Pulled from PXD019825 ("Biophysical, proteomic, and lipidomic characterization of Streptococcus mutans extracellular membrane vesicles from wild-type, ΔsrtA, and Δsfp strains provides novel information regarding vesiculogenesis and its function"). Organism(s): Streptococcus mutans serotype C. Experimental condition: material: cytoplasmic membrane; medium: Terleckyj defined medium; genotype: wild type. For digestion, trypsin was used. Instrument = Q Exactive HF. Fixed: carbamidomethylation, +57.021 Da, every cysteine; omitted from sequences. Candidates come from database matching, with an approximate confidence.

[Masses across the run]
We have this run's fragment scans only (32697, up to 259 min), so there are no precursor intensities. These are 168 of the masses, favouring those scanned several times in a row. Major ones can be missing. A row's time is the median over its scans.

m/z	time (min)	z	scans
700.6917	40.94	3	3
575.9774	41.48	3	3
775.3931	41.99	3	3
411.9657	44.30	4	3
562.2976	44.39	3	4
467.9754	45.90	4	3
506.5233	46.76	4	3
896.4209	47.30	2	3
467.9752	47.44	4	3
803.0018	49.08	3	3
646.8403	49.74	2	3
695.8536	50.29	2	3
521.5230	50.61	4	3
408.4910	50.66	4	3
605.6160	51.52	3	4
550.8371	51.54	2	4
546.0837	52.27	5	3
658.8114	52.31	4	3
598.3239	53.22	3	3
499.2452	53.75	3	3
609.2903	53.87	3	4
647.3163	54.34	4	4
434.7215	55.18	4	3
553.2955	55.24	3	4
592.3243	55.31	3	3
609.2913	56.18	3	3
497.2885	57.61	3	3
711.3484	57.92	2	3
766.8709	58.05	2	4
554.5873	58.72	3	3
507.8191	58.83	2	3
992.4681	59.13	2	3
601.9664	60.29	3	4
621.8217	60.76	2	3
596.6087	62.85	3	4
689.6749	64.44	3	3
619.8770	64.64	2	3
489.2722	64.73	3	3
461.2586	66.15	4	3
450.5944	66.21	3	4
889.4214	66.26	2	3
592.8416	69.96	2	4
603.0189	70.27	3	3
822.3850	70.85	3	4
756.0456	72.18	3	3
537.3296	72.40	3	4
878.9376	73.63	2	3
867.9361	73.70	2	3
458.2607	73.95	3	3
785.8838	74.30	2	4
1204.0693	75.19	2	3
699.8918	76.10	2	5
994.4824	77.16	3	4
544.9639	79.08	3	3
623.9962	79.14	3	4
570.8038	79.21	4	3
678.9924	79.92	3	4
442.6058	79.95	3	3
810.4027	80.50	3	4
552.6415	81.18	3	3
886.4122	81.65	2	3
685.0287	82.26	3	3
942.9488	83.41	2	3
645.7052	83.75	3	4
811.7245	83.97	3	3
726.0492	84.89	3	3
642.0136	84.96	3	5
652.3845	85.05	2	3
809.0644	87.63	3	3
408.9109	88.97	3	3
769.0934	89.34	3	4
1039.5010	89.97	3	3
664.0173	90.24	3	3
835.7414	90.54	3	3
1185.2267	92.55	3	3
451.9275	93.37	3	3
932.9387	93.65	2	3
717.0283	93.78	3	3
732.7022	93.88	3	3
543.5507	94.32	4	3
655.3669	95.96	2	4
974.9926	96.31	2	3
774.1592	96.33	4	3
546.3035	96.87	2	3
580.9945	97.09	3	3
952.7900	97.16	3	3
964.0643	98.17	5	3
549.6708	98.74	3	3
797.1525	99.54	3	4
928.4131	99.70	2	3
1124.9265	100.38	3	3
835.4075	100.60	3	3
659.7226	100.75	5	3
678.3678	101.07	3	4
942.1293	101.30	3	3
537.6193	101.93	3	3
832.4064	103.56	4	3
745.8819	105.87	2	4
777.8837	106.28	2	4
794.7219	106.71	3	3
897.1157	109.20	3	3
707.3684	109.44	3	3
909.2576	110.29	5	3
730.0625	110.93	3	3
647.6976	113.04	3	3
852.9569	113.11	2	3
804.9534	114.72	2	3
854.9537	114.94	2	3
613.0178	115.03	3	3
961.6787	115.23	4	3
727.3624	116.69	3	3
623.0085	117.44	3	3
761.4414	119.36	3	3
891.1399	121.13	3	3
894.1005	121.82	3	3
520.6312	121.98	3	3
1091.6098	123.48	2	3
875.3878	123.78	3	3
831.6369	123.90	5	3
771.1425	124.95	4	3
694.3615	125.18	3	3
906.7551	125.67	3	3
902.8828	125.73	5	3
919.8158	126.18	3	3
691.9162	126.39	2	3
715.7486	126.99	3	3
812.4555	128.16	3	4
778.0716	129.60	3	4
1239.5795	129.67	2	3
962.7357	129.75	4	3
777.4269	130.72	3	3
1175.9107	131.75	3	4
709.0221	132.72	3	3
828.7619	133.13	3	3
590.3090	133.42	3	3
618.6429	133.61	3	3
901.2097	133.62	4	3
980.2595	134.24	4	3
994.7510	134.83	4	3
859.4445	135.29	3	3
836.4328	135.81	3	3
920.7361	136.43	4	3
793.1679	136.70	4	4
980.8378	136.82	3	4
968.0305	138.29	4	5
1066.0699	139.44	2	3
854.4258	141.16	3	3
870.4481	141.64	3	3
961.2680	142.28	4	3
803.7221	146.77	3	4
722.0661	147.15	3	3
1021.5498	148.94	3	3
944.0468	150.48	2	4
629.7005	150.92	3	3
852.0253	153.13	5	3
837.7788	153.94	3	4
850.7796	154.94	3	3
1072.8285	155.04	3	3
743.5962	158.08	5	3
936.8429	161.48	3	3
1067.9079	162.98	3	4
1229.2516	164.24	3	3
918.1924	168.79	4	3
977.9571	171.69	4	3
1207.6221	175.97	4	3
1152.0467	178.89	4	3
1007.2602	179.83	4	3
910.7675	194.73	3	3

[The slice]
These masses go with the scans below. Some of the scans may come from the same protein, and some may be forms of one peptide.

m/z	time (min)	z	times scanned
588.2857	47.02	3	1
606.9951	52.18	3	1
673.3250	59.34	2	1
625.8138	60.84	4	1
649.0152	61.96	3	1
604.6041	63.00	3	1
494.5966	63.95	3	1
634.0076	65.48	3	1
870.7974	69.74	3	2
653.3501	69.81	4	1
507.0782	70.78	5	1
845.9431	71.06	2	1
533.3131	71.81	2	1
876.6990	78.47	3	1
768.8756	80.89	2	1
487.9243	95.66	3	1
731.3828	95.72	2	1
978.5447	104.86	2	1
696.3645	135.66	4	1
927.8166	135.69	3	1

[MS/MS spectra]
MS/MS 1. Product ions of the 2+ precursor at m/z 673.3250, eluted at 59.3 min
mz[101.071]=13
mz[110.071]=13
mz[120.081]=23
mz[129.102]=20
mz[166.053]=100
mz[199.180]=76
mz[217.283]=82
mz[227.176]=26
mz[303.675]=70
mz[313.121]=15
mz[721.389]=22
Fragment assignments: y1 +M[Oxidation] (166.053) | y2 +F (313.121) | b2 +LI (227.176) | b6 (721.389) | a2 (199.180) | immonium Q (101.071) | immonium H (110.071) | immonium F (120.081)
Top hit: LIIDHEPQSFM[Oxidation], good
From: Replication restart protein PriA (priA, Q8CWY3)

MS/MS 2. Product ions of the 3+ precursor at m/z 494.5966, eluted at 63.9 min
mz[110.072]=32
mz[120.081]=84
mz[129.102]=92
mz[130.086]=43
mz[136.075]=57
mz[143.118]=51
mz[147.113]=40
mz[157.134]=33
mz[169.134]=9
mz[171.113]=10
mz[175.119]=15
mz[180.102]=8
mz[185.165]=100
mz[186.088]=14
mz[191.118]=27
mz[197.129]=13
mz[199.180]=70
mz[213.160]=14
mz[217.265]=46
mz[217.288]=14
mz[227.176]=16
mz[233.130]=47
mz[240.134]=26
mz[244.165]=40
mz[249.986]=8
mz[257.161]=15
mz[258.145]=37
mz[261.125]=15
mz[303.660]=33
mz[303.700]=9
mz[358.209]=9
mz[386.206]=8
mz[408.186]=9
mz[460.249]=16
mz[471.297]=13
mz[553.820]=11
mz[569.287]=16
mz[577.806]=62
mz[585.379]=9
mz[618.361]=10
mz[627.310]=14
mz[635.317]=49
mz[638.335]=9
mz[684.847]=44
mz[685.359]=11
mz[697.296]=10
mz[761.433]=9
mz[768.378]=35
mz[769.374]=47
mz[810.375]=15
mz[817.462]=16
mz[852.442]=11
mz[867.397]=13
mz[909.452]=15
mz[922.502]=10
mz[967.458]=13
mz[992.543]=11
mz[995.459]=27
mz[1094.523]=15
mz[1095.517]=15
Fragment assignments: y1 +K (147.113) | y4 +GQQ (460.249) | y9^2+ (577.806) | y10^2+ +D (635.317) | y11^2+ +V (684.847) | b2 +IV (213.160) | b7 (909.452) | y1-H2O (129.102) | y1-NH3 (130.086) | y2-H2O (257.161) | y2-NH3 (258.145) | y3-NH3 (386.206) | y9-NH3^2+ (569.287) | a2 (185.165) | immonium F (120.081) | immonium Y (136.075)
Top hit: IVDFRDYIGQQK, firm
From: Replication restart protein PriA (priA, Q8CWY3)

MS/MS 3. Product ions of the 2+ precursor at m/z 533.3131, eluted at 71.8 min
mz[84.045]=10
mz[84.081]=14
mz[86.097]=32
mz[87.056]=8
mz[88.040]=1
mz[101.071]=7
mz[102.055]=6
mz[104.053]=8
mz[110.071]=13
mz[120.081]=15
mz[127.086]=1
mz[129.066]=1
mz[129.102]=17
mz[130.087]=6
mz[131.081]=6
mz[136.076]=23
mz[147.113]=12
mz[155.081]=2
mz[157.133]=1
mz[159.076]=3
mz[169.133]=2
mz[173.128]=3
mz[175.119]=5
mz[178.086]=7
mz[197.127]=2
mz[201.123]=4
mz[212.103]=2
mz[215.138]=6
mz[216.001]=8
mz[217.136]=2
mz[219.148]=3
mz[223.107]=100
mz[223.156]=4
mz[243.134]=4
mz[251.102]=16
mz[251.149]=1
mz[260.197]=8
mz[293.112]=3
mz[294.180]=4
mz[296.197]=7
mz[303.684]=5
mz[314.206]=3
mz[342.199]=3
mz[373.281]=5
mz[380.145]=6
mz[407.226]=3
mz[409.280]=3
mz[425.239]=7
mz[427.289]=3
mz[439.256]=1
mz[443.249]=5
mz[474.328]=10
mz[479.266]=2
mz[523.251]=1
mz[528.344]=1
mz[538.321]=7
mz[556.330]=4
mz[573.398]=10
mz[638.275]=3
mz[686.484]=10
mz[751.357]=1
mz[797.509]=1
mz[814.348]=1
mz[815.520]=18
Fragment assignments: y1 +K (147.113) | y2 +I (260.197) | y3 +L (373.281) | y4 +T (474.328) | y5 +V (573.398) | y6 +I (686.484) | y7 +E (815.520) | b2 +SY (251.102) | b3 +E (380.145) | y1-H2O (129.102) | y1-NH3 (130.087) | y7-H2O (797.509) | a2 (223.107) | internal VT-CO (173.128) | internal TL-H2O (197.127) | internal VT (201.123) | internal TL (215.138) | internal EI (243.134) | internal YE (293.112) | internal IVT-H2O (296.197) | internal IVT (314.206) | internal EIV (342.199) | internal IVTL (427.289) | internal EIVT (443.249) | immonium E-H2O (84.045) | immonium K-NH3 (84.081) | immonium L/I (86.097) | immonium E (102.055) | immonium Y (136.076)
Top hit: SYEIVTLIK, firm
From: Replication restart protein PriA (priA, Q8CWY3)

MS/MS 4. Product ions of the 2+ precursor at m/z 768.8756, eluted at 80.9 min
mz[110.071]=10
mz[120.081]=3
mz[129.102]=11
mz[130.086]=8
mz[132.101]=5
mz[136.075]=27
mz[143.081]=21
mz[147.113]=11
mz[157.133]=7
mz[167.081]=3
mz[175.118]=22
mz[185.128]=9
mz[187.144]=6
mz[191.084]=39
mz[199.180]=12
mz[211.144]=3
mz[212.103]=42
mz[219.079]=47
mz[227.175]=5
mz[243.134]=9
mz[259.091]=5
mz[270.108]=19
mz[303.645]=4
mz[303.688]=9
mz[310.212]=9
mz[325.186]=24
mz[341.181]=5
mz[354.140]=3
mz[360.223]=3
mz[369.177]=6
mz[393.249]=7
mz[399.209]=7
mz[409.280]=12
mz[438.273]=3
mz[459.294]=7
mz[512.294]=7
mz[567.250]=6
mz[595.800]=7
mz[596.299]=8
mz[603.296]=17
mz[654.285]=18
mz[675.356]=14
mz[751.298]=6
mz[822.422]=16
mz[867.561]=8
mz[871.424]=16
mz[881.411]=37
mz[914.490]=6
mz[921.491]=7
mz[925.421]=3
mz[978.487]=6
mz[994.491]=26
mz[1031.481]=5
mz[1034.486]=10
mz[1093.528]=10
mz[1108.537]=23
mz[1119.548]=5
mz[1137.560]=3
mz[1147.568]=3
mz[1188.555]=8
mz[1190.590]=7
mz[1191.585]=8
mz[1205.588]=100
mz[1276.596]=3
Fragment assignments: y1 +R (175.118) | y4 +NYD (567.250) | y5 +S (654.285) | y7 +LN (881.411) | y8 +L (994.491) | y9 +N (1108.537) | y10 +P (1205.588) | y10^2+ (603.296) | b2 +SM (219.079) | y6-NH3 (751.298) | y10-NH3 (1188.555) | a2 (191.084) | internal LL-CO (199.180) | internal IP (211.144) | internal PN (212.103) | internal LL (227.175) | internal IPN (325.186) | internal IPNL (438.273) | immonium Y (136.075)
Top hit: SMIPNLLNSNYDR, firm
From: Replication restart protein PriA (priA, Q8CWY3)

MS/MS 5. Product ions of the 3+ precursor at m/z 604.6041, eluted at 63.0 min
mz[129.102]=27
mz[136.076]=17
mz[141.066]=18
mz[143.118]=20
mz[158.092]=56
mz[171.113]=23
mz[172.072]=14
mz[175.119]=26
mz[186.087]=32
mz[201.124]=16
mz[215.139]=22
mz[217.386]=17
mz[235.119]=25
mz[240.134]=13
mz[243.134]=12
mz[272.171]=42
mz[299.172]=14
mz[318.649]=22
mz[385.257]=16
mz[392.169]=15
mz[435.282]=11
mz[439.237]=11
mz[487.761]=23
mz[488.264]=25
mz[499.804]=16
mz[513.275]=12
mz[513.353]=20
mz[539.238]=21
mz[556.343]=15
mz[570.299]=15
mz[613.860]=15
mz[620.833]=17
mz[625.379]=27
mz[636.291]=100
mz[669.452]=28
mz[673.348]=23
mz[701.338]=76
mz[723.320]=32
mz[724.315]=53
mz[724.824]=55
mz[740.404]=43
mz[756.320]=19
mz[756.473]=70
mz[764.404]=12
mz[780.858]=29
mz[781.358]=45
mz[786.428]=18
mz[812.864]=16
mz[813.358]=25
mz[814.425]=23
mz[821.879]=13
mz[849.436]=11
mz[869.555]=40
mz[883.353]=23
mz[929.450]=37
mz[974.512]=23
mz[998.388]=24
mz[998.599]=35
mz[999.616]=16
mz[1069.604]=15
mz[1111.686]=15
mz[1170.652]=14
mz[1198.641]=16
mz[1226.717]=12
Fragment assignments: y1 +R (175.119) | y3 +GC (392.169) | y4 +F (539.238) | y5 +P (636.291) | y5^2+ (318.649) | y6 +S (723.320) | y7 +C (883.353) | y8 +D (998.388) | b4 (513.275) | b5 +G (570.299) | b6 +M (701.338) | b7 +I (814.425) | b8 +D (929.450) | y1-NH3 (158.092) | a6 (673.348) | a7 (786.428)
Top hit: QRIDGMIDCSPFGCR, firm
From: S-ribosylhomocysteine lyase (luxS, Q8DVK8)
Likely also present: LGNGNEDIELSGVKIPR [z=3] - b2 (171.113) | y2 (272.171) | y3 (385.257) | y4 (513.353) | y7 (756.473) | y8 (869.555) | y9 (998.599) | y10 (1111.686)

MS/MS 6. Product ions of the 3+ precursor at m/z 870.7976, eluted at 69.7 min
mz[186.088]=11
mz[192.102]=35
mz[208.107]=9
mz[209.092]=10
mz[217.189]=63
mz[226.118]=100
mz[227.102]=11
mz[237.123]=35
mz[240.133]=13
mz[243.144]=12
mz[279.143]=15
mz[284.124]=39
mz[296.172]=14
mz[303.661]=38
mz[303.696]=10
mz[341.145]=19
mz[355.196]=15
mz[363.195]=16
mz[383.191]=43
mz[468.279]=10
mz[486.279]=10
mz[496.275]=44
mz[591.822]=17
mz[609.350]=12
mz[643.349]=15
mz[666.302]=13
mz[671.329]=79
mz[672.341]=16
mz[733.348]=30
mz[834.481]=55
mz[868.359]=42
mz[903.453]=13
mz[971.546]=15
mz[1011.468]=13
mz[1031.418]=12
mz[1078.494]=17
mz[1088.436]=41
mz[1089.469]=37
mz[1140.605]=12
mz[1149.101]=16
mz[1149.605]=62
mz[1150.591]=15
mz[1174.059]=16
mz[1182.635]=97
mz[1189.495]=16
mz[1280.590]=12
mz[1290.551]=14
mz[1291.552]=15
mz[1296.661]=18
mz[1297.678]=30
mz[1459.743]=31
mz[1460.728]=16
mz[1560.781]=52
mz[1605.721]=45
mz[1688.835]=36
Fragment assignments: y7 (834.481) | y8 +H (971.546) | y8^2+ (486.279) | y10 +PN (1182.635) | y10^2+ (591.822) | y11 +N (1296.661) | y12 +Y (1459.743) | y13 +T (1560.781) | y14 +Q (1688.835) | y20^2+ (1149.101) | b2 +AN (186.088) | y20-NH3^2+ (1140.605) | b3-H2O (296.172) | b5-NH3^2+ (226.118) | b12-NH3 (1297.678) | internal PGE (284.124) | internal PGEV (383.191) | internal PGEVL (496.275)
Top hit: ANKPGEVLIQTYNPNHYAIQLAR, good
From: Replication restart protein PriA (priA, Q8CWY3)

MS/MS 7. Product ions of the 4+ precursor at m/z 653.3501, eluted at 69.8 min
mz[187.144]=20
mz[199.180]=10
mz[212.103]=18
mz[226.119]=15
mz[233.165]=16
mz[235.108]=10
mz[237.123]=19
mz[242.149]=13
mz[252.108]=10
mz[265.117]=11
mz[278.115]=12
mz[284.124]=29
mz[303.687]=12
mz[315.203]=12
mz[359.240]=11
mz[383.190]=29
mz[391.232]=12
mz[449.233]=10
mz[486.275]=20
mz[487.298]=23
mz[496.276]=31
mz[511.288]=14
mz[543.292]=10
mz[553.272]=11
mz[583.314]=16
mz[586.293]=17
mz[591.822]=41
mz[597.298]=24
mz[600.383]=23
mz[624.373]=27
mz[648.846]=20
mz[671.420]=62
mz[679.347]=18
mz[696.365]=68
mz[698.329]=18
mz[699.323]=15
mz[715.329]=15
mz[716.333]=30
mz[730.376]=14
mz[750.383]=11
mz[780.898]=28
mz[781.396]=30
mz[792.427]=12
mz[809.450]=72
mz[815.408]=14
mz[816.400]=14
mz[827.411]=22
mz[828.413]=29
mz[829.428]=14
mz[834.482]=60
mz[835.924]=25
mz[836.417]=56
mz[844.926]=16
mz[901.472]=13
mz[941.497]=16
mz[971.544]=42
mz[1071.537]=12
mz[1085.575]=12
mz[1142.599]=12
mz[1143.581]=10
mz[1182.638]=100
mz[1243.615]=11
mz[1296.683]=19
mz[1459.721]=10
Same neutral mass as scan 6, in a different charge state and at about the same time. Shared peaks include scan 6's y7, y8, y8^2+, y10, y10^2+ and y11.
Fragment assignments: y3 +LAR (359.240) | y4 +Q (487.298) | y5 +I (600.383) | y6 +A (671.420) | y7 +Y (834.482) | y8 +H (971.544) | y8^2+ (486.275) | y9 +N (1085.575) | y9^2+ (543.292) | y10 +P (1182.638) | y10^2+ (591.822) | y11 +N (1296.683) | y11^2+ (648.846) | y12^2+ +Y (730.376) | y13^2+ +T (780.898) | y14^2+ +Q (844.926) | y15^2+ +I (901.472) | b6 (597.298) | b7 +V (696.365) | b8 +L (809.450) | y10-NH3^2+ (583.314) | y14-H2O^2+ (835.924) | y14-NH3^2+ (836.417) | b5-NH3^2+ (226.119) | b7-NH3 (679.347) | b8-NH3 (792.427) | internal NP (212.103) | internal YA (235.108) | internal TY-CO (237.123) | internal IQ (242.149) | internal NH (252.108) | internal TY (265.117) | internal YN (278.115) | internal PGE (284.124) | internal PGEV (383.190) | internal PGEVL (496.276) | y13^2+ 13C (781.396)
Top hit: ANKPGEVLIQTYNPNHYAIQLAR, firm
From: Replication restart protein PriA (priA, Q8CWY3)
Likely also present: TLNHSYVNSSDFTAELLEHTNSK [z=4] - y4 (449.233) | b5 (553.272) | y5 (586.293) | b6 (716.333) | b7 (815.408)

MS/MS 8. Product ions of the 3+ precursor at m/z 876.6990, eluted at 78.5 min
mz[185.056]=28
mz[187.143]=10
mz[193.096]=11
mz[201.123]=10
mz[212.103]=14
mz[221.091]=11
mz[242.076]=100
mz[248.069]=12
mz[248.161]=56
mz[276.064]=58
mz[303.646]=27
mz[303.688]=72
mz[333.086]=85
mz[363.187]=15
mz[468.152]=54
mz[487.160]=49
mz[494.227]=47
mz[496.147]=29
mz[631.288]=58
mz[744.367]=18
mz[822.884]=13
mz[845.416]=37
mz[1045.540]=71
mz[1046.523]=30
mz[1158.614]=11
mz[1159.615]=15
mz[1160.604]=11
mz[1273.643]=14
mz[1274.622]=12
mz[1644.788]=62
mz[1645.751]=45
Fragment assignments: y2 +TK (248.161) | y3 +D (363.187) | y4 +M (494.227) | y5 +H (631.288) | y6 +L (744.367) | y7 +T (845.416) | y9 +SL (1045.540) | y10 +I (1158.614) | y11 +D (1273.643) | y14 +PNC (1644.788) | y14^2+ (822.884) | b2 +DC (276.064) | b3 +G (333.086) | b4 +Y (496.147) | a2 (248.069) | a4 (468.152) | internal GY-CO (193.096) | internal IS (201.123) | internal PN (212.103) | internal GY (221.091) | internal DNCP (487.160) | y10 13C (1159.615)
Top hit: DCGYVDNCPNCDISLTLHMDTK, firm
From: Replication restart protein PriA (priA, Q8CWY3)

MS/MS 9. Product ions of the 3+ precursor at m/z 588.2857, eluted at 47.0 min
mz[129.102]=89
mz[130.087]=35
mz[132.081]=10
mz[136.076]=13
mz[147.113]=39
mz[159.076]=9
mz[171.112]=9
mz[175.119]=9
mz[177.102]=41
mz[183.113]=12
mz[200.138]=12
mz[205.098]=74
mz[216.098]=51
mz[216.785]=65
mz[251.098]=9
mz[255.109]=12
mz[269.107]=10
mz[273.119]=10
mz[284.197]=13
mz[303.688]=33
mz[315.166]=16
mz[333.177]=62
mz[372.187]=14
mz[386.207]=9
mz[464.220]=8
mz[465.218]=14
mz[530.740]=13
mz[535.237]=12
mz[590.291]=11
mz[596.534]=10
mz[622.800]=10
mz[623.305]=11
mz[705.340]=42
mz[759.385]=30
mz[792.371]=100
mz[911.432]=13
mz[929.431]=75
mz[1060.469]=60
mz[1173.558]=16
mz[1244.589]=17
Fragment assignments: y1 +K (147.113) | y3 +GE (333.177) | y5 +SD (535.237) | y7 +GL (705.340) | y8 +S (792.371) | y9 +H (929.431) | y9^2+ (465.218) | y10 +M (1060.469) | y10^2+ (530.740) | y11 +I (1173.558) | y12 +A (1244.589) | y12^2+ (622.800) | b2 +FG (205.098) | b6 (590.291) | y1-H2O (129.102) | y1-NH3 (130.087) | y3-H2O (315.166) | y9-H2O (911.432) | a2 (177.102) | internal VA (171.112) | internal SQ (216.098) | internal GSQ-H2O (255.109) | internal MH (269.107) | internal GSQ (273.119) | internal VAI (284.197) | internal GSQV (372.187) | y12^2+ 13C (623.305)
Top hit: FGSQVAIMHSGLSDGEK, firm
From: Replication restart protein PriA (priA, Q8CWY3)

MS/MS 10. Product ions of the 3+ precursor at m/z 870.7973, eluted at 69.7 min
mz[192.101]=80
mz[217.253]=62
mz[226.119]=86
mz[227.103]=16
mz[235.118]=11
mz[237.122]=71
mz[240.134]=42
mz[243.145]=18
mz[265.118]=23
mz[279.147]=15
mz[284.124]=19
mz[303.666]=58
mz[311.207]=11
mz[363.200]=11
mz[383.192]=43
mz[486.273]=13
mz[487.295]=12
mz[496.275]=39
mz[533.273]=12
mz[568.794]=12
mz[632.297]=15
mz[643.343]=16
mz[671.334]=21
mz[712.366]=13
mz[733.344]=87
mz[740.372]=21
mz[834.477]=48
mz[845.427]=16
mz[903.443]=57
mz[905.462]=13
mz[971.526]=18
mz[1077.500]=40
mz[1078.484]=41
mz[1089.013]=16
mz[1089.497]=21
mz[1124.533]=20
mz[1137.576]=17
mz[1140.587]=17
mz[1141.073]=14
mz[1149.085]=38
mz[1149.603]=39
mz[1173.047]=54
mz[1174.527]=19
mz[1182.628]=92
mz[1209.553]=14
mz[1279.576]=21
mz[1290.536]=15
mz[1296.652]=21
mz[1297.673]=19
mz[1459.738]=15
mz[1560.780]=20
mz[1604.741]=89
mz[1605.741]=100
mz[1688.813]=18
Same precursor as scan 6 and at about the same time. The peaks in common include that scan's y7, y8, y8^2+, y10, y12, y13 and y20^2+.
Fragment assignments: y4 (487.295) | y7 +YAI (834.477) | y8 +H (971.526) | y8^2+ (486.273) | y10 +PN (1182.628) | y12 +YN (1459.738) | y13 +T (1560.780) | y20^2+ (1149.085) | y20-NH3^2+ (1140.587) | b5-NH3^2+ (226.119) | b12-NH3 (1297.673) | internal PGE (284.124) | internal PGEV (383.192) | internal PGEVL (496.275)
Top hit: ANKPGEVLIQTYNPNHYAIQLAR, good
From: Replication restart protein PriA (priA, Q8CWY3)

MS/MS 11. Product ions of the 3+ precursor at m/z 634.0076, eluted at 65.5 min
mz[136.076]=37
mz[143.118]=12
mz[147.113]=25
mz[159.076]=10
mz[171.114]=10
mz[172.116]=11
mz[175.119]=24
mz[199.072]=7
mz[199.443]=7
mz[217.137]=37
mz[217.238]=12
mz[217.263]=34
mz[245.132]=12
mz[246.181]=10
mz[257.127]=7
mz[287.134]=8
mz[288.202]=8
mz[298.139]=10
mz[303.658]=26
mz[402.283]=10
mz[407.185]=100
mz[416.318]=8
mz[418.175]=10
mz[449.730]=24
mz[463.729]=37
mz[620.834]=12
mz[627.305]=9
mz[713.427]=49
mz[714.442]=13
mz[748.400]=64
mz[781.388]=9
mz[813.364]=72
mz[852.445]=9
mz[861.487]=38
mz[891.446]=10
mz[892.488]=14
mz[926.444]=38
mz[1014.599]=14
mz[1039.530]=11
Fragment assignments: y1 +K (147.113) | y7 (748.400) | y8 +L (861.487) | b5 (627.305) | b7 +AD (813.364) | b7^2+ (407.185) | b8 +I (926.444) | b8^2+ (463.729) | b9 +L (1039.530) | internal LG-CO (143.118) | internal GT (159.076) | internal LG (171.114) | internal MI-CO (217.137) | internal MI (245.132) | internal GTQ (287.134) | internal GTQM (418.175)
Top hit: FGRHEADILLGTQMIAK, good
From: Replication restart protein PriA (priA, Q8CWY3)

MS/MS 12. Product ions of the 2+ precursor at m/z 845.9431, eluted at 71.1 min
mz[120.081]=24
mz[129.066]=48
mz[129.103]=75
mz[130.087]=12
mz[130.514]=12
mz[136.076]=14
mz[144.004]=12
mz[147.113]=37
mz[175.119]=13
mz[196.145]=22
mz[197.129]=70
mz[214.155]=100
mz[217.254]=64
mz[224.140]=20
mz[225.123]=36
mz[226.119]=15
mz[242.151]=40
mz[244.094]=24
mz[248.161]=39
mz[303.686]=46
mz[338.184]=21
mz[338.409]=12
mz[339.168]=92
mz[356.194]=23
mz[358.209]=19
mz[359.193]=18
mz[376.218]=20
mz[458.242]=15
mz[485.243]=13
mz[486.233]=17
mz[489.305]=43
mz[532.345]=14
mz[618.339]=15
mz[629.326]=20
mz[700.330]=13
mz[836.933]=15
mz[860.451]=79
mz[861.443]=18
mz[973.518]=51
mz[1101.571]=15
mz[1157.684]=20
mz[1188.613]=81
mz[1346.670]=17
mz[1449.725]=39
Fragment assignments: y1 +K (147.113) | y2 +T (248.161) | y3 +Q (376.218) | y4 +I (489.305) | y5 +E (618.339) | y7 +NQ (860.451) | y8 +L (973.518) | y9 +Q (1101.571) | y10 +S (1188.613) | y12 +NF (1449.725) | b2 +QI (242.151) | b3 +N (356.194) | y1-H2O (129.103) | y1-NH3 (130.087) | y3-H2O (358.209) | y3-NH3 (359.193) | b2-H2O (224.140) | b2-NH3 (225.123) | b3-H2O (338.184) | b3-NH3 (339.168) | b4-H2O (485.243) | b4-NH3 (486.233) | b6-H2O (700.330) | a2 (214.155) | parent-H2O^2+ (836.933) | immonium F (120.081)
Top hit: QINFSQLNQEIQTK, firm
From: Replication restart protein PriA (priA, Q8CWY3)

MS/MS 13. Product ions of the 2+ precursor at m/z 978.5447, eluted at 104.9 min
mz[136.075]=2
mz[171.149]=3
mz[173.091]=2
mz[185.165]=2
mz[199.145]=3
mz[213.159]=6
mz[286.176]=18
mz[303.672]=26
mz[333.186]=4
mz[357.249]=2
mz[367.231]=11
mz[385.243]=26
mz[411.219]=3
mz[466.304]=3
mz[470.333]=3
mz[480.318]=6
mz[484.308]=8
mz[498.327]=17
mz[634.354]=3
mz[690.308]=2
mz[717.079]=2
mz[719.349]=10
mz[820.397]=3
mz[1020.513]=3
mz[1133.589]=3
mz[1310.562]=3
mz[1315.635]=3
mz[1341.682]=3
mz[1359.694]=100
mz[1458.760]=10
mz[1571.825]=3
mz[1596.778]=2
Fragment assignments: y6 (719.349) | y7 +T (820.397) | y9 +SL (1020.513) | y10 +I (1133.589) | y12 +PE (1359.694) | y13 +V (1458.760) | b2 +TA (173.091) | b3 +I (286.176) | b4 +V (385.243) | b5 +L (498.327) | y12-H2O (1341.682) | b4-H2O (367.231) | b5-H2O (480.318) | a4 (357.249) | a5 (470.333) | internal IV-CO (185.165) | internal IV (213.159)
Top hit: TAIVLVPEISLTPQMTSR, firm
From: Replication restart protein PriA (priA, Q8CWY3)

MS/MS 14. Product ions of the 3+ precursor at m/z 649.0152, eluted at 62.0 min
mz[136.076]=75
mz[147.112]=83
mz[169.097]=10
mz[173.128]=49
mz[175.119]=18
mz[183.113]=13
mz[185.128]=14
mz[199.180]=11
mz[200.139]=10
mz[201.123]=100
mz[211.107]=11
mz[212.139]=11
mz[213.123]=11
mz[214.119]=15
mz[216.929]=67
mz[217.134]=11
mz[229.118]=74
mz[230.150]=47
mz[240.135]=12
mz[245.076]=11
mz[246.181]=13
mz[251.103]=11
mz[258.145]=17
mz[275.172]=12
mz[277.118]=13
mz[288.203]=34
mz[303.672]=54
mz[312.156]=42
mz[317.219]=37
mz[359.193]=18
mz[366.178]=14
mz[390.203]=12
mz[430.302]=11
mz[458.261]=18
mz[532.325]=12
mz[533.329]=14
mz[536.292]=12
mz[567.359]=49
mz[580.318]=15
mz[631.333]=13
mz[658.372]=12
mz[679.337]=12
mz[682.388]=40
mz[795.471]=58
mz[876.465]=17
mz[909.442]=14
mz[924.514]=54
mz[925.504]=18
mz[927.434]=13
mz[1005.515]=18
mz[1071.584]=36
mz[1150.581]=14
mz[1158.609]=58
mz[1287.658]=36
Fragment assignments: y1 +K (147.112) | y2 +V (246.181) | y3 +A (317.219) | y4 +I (430.302) | y5 +H (567.359) | y6 +D (682.388) | y7 +L (795.471) | y8 +E (924.514) | y9 +F (1071.584) | y9^2+ (536.292) | y10 +S (1158.609) | y11 +E (1287.658) | b2 +TK (230.150) | b3 +E (359.193) | b4 +V (458.261) | b6 +TV (658.372) | b2-H2O (212.139) | b2-NH3 (213.123) | internal VT-CO (173.128) | internal VT-H2O (183.113) | internal IA (185.128) | internal VT (201.123) | internal EV-H2O (211.107) | internal EV (229.118) | internal KE-H2O (240.135) | internal KE (258.145) | internal FE (277.118) | internal LDH (366.178) | internal FEL (390.203)
Top hit: TKEVTVESFELDHIAVK, firm
From: S-ribosylhomocysteine lyase (luxS, Q8DVK8)

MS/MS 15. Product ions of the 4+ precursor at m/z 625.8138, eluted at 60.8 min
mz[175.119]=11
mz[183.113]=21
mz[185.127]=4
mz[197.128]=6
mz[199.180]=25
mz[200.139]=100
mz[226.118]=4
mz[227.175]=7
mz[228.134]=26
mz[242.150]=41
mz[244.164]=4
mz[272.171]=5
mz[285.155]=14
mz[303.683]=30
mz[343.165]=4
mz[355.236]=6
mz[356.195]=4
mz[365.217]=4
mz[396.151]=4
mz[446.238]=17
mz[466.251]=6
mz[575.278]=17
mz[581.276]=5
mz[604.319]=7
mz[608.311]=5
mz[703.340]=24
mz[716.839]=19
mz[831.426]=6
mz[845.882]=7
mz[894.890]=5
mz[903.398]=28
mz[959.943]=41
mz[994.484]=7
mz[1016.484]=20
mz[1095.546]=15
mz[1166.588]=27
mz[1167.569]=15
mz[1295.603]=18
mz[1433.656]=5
Fragment assignments: y1 +R (175.119) | y2 +P (272.171) | y4 +SS (446.238) | y5 +E (575.278) | y6 +Q (703.340) | y7 +K (831.426) | y8 +Y (994.484) | y9 +T (1095.546) | y10 +A (1166.588) | y11 +E (1295.603) | y12^2+ +H (716.839) | y14^2+ +EE (845.882) | y15^2+ +D (903.398) | y16^2+ +I (959.943) | y17^2+ +I (1016.484) | b2 +NI (228.134) | b3 +G (285.155) | b4 +A (356.195) | y6-H2O^2+ (343.165) | y15-NH3^2+ (894.890) | a2 (200.139) | internal AI (185.127) | internal II-CO (199.180) | internal II (227.175) | internal IGA (242.150) | internal IGAI (355.236) | internal EEH (396.151)
Top hit: NIGAIIIDEEHEATYKQESSPR, firm
From: Replication restart protein PriA (priA, Q8CWY3)

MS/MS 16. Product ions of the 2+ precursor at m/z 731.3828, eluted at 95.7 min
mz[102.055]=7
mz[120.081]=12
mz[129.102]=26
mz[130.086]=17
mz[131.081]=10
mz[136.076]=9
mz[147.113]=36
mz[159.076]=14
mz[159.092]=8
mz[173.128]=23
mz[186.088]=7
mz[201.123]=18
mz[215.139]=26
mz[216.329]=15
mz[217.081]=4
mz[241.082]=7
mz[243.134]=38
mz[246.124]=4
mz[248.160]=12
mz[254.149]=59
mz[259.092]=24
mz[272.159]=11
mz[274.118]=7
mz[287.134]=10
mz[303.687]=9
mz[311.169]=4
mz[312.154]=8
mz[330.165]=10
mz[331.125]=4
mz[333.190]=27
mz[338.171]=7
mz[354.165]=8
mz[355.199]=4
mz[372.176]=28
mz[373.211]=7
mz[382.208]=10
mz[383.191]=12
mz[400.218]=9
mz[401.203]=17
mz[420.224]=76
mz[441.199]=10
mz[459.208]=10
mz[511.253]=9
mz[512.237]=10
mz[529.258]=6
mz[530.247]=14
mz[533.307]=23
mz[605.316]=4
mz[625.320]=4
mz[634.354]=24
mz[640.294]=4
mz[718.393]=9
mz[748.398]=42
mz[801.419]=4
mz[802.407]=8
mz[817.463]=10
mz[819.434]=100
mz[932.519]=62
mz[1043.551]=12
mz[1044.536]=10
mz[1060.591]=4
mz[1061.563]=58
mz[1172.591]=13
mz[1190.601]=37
Fragment assignments: y1 +K (147.113) | y2 +W (333.190) | y3 +S (420.224) | y4 +I (533.307) | y5 +T (634.354) | y6 +N (748.398) | y7 +A (819.434) | y8 +I (932.519) | y9 +E (1061.563) | y10 +E (1190.601) | b2 +AS (159.076) | b3 +L (272.159) | b4 +E (401.203) | b5 +E (530.247) | y1-H2O (129.102) | y1-NH3 (130.086) | y7-H2O (801.419) | y7-NH3 (802.407) | y9-H2O (1043.551) | y9-NH3 (1044.536) | y10-H2O (1172.591) | b3-H2O (254.149) | b4-H2O (383.191) | b5-H2O (512.237) | b6-H2O (625.320) | a2 (131.081) | a4 (373.211) | internal SL-CO (173.128) | internal AN (186.088) | internal SL (201.123) | internal TI (215.139) | internal EE-H2O (241.082) | internal LE (243.134) | internal SW-CO (246.124) | internal EE (259.092) | internal SW (274.118) | internal ANT (287.134) | internal SLE-H2O (312.154) | internal SLE (330.165) | internal LEE-H2O (354.165) | internal LEE (372.176) | internal IANT (400.218) | internal SLEE (459.208) | immonium E (102.055) | immonium W (159.092)
Top hit: ASLEEIANTISWK, firm
From: S-ribosylhomocysteine lyase (luxS, Q8DVK8)

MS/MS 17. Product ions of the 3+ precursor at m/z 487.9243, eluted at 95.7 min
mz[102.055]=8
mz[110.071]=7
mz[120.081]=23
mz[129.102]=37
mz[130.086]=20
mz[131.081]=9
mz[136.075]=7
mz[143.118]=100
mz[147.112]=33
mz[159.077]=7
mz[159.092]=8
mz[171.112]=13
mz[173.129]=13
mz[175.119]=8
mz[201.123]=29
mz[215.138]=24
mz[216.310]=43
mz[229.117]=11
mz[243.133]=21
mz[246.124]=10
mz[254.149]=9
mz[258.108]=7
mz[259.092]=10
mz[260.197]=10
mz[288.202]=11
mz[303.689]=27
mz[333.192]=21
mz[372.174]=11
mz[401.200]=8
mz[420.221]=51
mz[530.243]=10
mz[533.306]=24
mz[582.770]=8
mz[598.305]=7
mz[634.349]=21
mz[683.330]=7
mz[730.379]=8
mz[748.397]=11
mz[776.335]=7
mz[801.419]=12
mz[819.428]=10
Same neutral mass as scan 16, at another charge and at about the same time. The peaks in common include scan 16's b5, y1, y2, y3, y4, y5, y6 and y7.
Fragment assignments: y1 +K (147.112) | y2 +W (333.192) | y3 +S (420.221) | y4 +I (533.306) | y5 +T (634.349) | y6 +N (748.397) | y7 +A (819.428) | b2 +AS (159.077) | b4 +LE (401.200) | b5 +E (530.243) | y1-H2O (129.102) | y1-NH3 (130.086) | y6-H2O (730.379) | y7-H2O (801.419) | b3-H2O (254.149) | a2 (131.081) | internal LEE (372.174) | immonium E (102.055) | immonium W (159.092)
Top hit: ASLEEIANTISWK, firm
From: S-ribosylhomocysteine lyase (luxS, Q8DVK8)

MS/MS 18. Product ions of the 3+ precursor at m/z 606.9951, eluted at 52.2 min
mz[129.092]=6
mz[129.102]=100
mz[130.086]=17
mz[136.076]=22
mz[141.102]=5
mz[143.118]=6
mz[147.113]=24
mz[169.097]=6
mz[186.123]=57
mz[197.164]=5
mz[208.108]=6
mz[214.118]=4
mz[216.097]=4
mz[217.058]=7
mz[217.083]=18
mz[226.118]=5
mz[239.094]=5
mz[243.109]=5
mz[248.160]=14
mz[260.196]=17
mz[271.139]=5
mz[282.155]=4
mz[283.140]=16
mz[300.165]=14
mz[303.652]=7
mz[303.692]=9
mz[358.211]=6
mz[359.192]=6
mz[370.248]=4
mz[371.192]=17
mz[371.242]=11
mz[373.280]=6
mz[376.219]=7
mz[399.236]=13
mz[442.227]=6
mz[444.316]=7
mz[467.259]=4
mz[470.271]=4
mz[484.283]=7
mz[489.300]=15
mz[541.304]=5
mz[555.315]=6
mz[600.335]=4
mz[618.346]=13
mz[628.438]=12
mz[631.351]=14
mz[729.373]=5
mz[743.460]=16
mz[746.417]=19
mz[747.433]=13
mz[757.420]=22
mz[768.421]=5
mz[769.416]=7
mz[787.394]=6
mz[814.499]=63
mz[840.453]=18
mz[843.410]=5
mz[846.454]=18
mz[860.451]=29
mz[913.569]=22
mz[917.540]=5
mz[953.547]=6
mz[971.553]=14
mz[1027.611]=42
Compared with scan 12, the neutral mass is about 128.09 Da heavier. Shared peaks include scan 12's y1, y2, y3, y4, y5 and y7. Shifted by that mass: scan 12's b2 to 370.248 (b3 here), b3 to 484.283 (b4 here).
Fragment assignments: y1 +K (147.113) | y2 +T (248.160) | y3 +Q (376.219) | y4 +I (489.300) | y5 +E (618.346) | y6 +Q (746.417) | y7 +N (860.451) | b3 +KQI (370.248) | b4 +N (484.283) | b5 +F (631.351) | b7 +SQ (846.454) | y1-H2O (129.102) | y1-NH3 (130.086) | y3-H2O (358.211) | y3-NH3 (359.192) | y5-H2O (600.335) | y6-NH3 (729.373) | y7-NH3 (843.410) | b4-NH3 (467.259) | internal QEI (371.192)
Top hit: KQINFSQLNQEIQTK, firm
From: Replication restart protein PriA (priA, Q8CWY3)

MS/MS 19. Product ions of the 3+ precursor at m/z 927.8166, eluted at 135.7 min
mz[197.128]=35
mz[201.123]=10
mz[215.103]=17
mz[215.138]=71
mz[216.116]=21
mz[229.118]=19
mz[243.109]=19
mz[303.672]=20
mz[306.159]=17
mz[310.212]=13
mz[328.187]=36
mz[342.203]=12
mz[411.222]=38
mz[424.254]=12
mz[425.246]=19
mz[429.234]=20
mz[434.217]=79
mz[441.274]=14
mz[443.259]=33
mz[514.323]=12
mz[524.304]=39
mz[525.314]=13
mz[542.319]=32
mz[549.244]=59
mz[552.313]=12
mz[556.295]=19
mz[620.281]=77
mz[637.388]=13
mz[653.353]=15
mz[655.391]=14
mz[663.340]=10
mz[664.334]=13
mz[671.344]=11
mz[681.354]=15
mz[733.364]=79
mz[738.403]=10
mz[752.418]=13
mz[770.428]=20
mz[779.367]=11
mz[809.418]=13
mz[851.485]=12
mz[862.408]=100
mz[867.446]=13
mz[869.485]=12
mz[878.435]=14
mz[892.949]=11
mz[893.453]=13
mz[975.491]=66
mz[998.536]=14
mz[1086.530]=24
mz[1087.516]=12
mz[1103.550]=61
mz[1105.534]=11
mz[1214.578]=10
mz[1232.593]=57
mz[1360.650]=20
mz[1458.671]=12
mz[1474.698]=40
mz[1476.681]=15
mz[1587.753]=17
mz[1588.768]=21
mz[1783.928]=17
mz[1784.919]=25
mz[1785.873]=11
Fragment assignments: y2 +MR (306.159) | y3 +Q (434.217) | y4 +D (549.244) | y5 +A (620.281) | y6 +L (733.364) | y7 +E (862.408) | y8 +L (975.491) | y9 +Q (1103.550) | y10 +E (1232.593) | y11 +Q (1360.650) | y12 +N (1474.698) | b2 +TI (215.138) | b5 +IDV (542.319) | b7 +LD (770.428) | b9 +VE (998.536) | y9-NH3 (1086.530) | y10-H2O (1214.578) | b2-H2O (197.128) | b3-H2O (310.212) | b5-H2O (524.304) | b6-H2O (637.388) | b7-H2O (752.418) | b8-H2O (851.485) | a5 (514.323) | internal ID-CO (201.123) | internal DV (215.103) | internal ID (229.118) | internal NQ (243.109) | internal IDV (328.187) | internal IID (342.203) | internal PVLN (424.254) | internal PVLNQ (552.313) | internal PVLNQE (681.354)
Top hit: TIIDVLDVEPVLNQEQLELADQMR, firm
From: Replication restart protein PriA (priA, Q8CWY3)

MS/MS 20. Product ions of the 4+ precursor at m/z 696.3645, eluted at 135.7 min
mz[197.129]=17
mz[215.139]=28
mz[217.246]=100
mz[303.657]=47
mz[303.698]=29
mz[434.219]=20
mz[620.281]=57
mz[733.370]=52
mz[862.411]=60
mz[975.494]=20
Fragment assignments: y3 +QMR (434.219) | y5 +AD (620.281) | y6 +L (733.370) | y7 +E (862.411) | y8 +L (975.494) | b2 +TI (215.139) | b2-H2O (197.129)
Top hit: TIIDVLDVEPVLNQEQLELADQMR at M+1, good
From: Replication restart protein PriA (priA, Q8CWY3)

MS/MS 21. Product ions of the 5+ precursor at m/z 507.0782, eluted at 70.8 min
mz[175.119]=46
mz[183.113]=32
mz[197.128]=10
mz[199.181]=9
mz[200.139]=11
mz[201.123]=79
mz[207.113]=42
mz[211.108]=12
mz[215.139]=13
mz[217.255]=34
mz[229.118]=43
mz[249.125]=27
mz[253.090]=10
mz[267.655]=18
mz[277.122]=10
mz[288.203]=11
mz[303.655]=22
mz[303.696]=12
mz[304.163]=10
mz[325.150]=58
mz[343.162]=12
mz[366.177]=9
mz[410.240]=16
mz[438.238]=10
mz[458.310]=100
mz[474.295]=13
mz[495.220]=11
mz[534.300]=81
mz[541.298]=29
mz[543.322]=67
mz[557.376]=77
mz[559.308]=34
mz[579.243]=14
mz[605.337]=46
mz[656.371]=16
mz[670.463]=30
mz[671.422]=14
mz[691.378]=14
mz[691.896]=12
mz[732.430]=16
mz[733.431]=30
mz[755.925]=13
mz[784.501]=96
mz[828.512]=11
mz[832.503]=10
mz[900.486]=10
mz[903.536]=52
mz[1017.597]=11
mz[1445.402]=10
Relative to scan 14, this peptide measures about 586.33 Da heavier. Moved by the same mass: scan 14's y1 to 733.431 (y6 here), y2 to 832.503 (y7 here), y3 to 903.536 (y8 here).
Fragment assignments: y1 +R (175.119) | y4 +PYV (534.300) | y4^2+ (267.655) | y5 +A (605.337) | y6 +K (733.431) | y7 +V (832.503) | y8 +A (903.536) | y13^2+ (755.925) | b5 (559.308) | b5-H2O (541.298) | internal LDH (366.177) | internal ELDH (495.220)
Top hit: TKEVTVESFELDHIAVKAPYVR, good
From: S-ribosylhomocysteine lyase (luxS, Q8DVK8)
Likely also present: EVNLVGIIR [z=2] - b2 (229.118) | y2 (288.203) | b3 (343.162) | y4 (458.310) | y5 (557.376) | y6 (670.463) | y7 (784.501)

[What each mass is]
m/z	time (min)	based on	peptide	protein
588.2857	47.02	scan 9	FGSQVAIMHSGLSDGEK	priA
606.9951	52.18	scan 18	KQINFSQLNQEIQTK	priA
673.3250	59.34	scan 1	LIIDHEPQSFM[Oxidation]	priA
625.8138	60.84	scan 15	NIGAIIIDEEHEATYKQESSPR	priA
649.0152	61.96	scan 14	TKEVTVESFELDHIAVK	luxS
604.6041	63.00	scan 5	QRIDGMIDCSPFGCR	luxS
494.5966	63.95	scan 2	IVDFRDYIGQQK	priA
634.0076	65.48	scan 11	FGRHEADILLGTQMIAK	priA
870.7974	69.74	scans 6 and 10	ANKPGEVLIQTYNPNHYAIQLAR	priA
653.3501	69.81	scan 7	ANKPGEVLIQTYNPNHYAIQLAR	priA
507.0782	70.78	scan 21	TKEVTVESFELDHIAVKAPYVR	luxS
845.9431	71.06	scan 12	QINFSQLNQEIQTK	priA
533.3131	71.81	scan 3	SYEIVTLIK	priA
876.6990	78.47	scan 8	DCGYVDNCPNCDISLTLHMDTK	priA
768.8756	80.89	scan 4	SMIPNLLNSNYDR	priA
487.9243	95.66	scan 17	ASLEEIANTISWK	luxS
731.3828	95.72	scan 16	ASLEEIANTISWK	luxS
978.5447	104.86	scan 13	TAIVLVPEISLTPQMTSR	priA
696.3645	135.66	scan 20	TIIDVLDVEPVLNQEQLELADQMR at M+1	priA
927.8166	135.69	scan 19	TIIDVLDVEPVLNQEQLELADQMR	priA

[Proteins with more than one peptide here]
- Scans 1, 2, 3, 4, 6, 7, 8, 9, 10, 11, 12, 13, 15, 18, 19 and 20: 13 peptides of Replication restart protein PriA (priA, Q8CWY3). These scans cover residues 66-89, 102-114, 135-149, 307-324, 329-345, 373-394, 452-463, 502-523, 592-608, 652-674, 717-725 and 784-794 of its 794 residues.
- Scans 5, 14, 16, 17 and 21: 4 peptides of S-ribosylhomocysteine lyase (luxS, Q8DVK8). These scans cover residues 2-23, 69-83 and 105-117 of its 160 residues.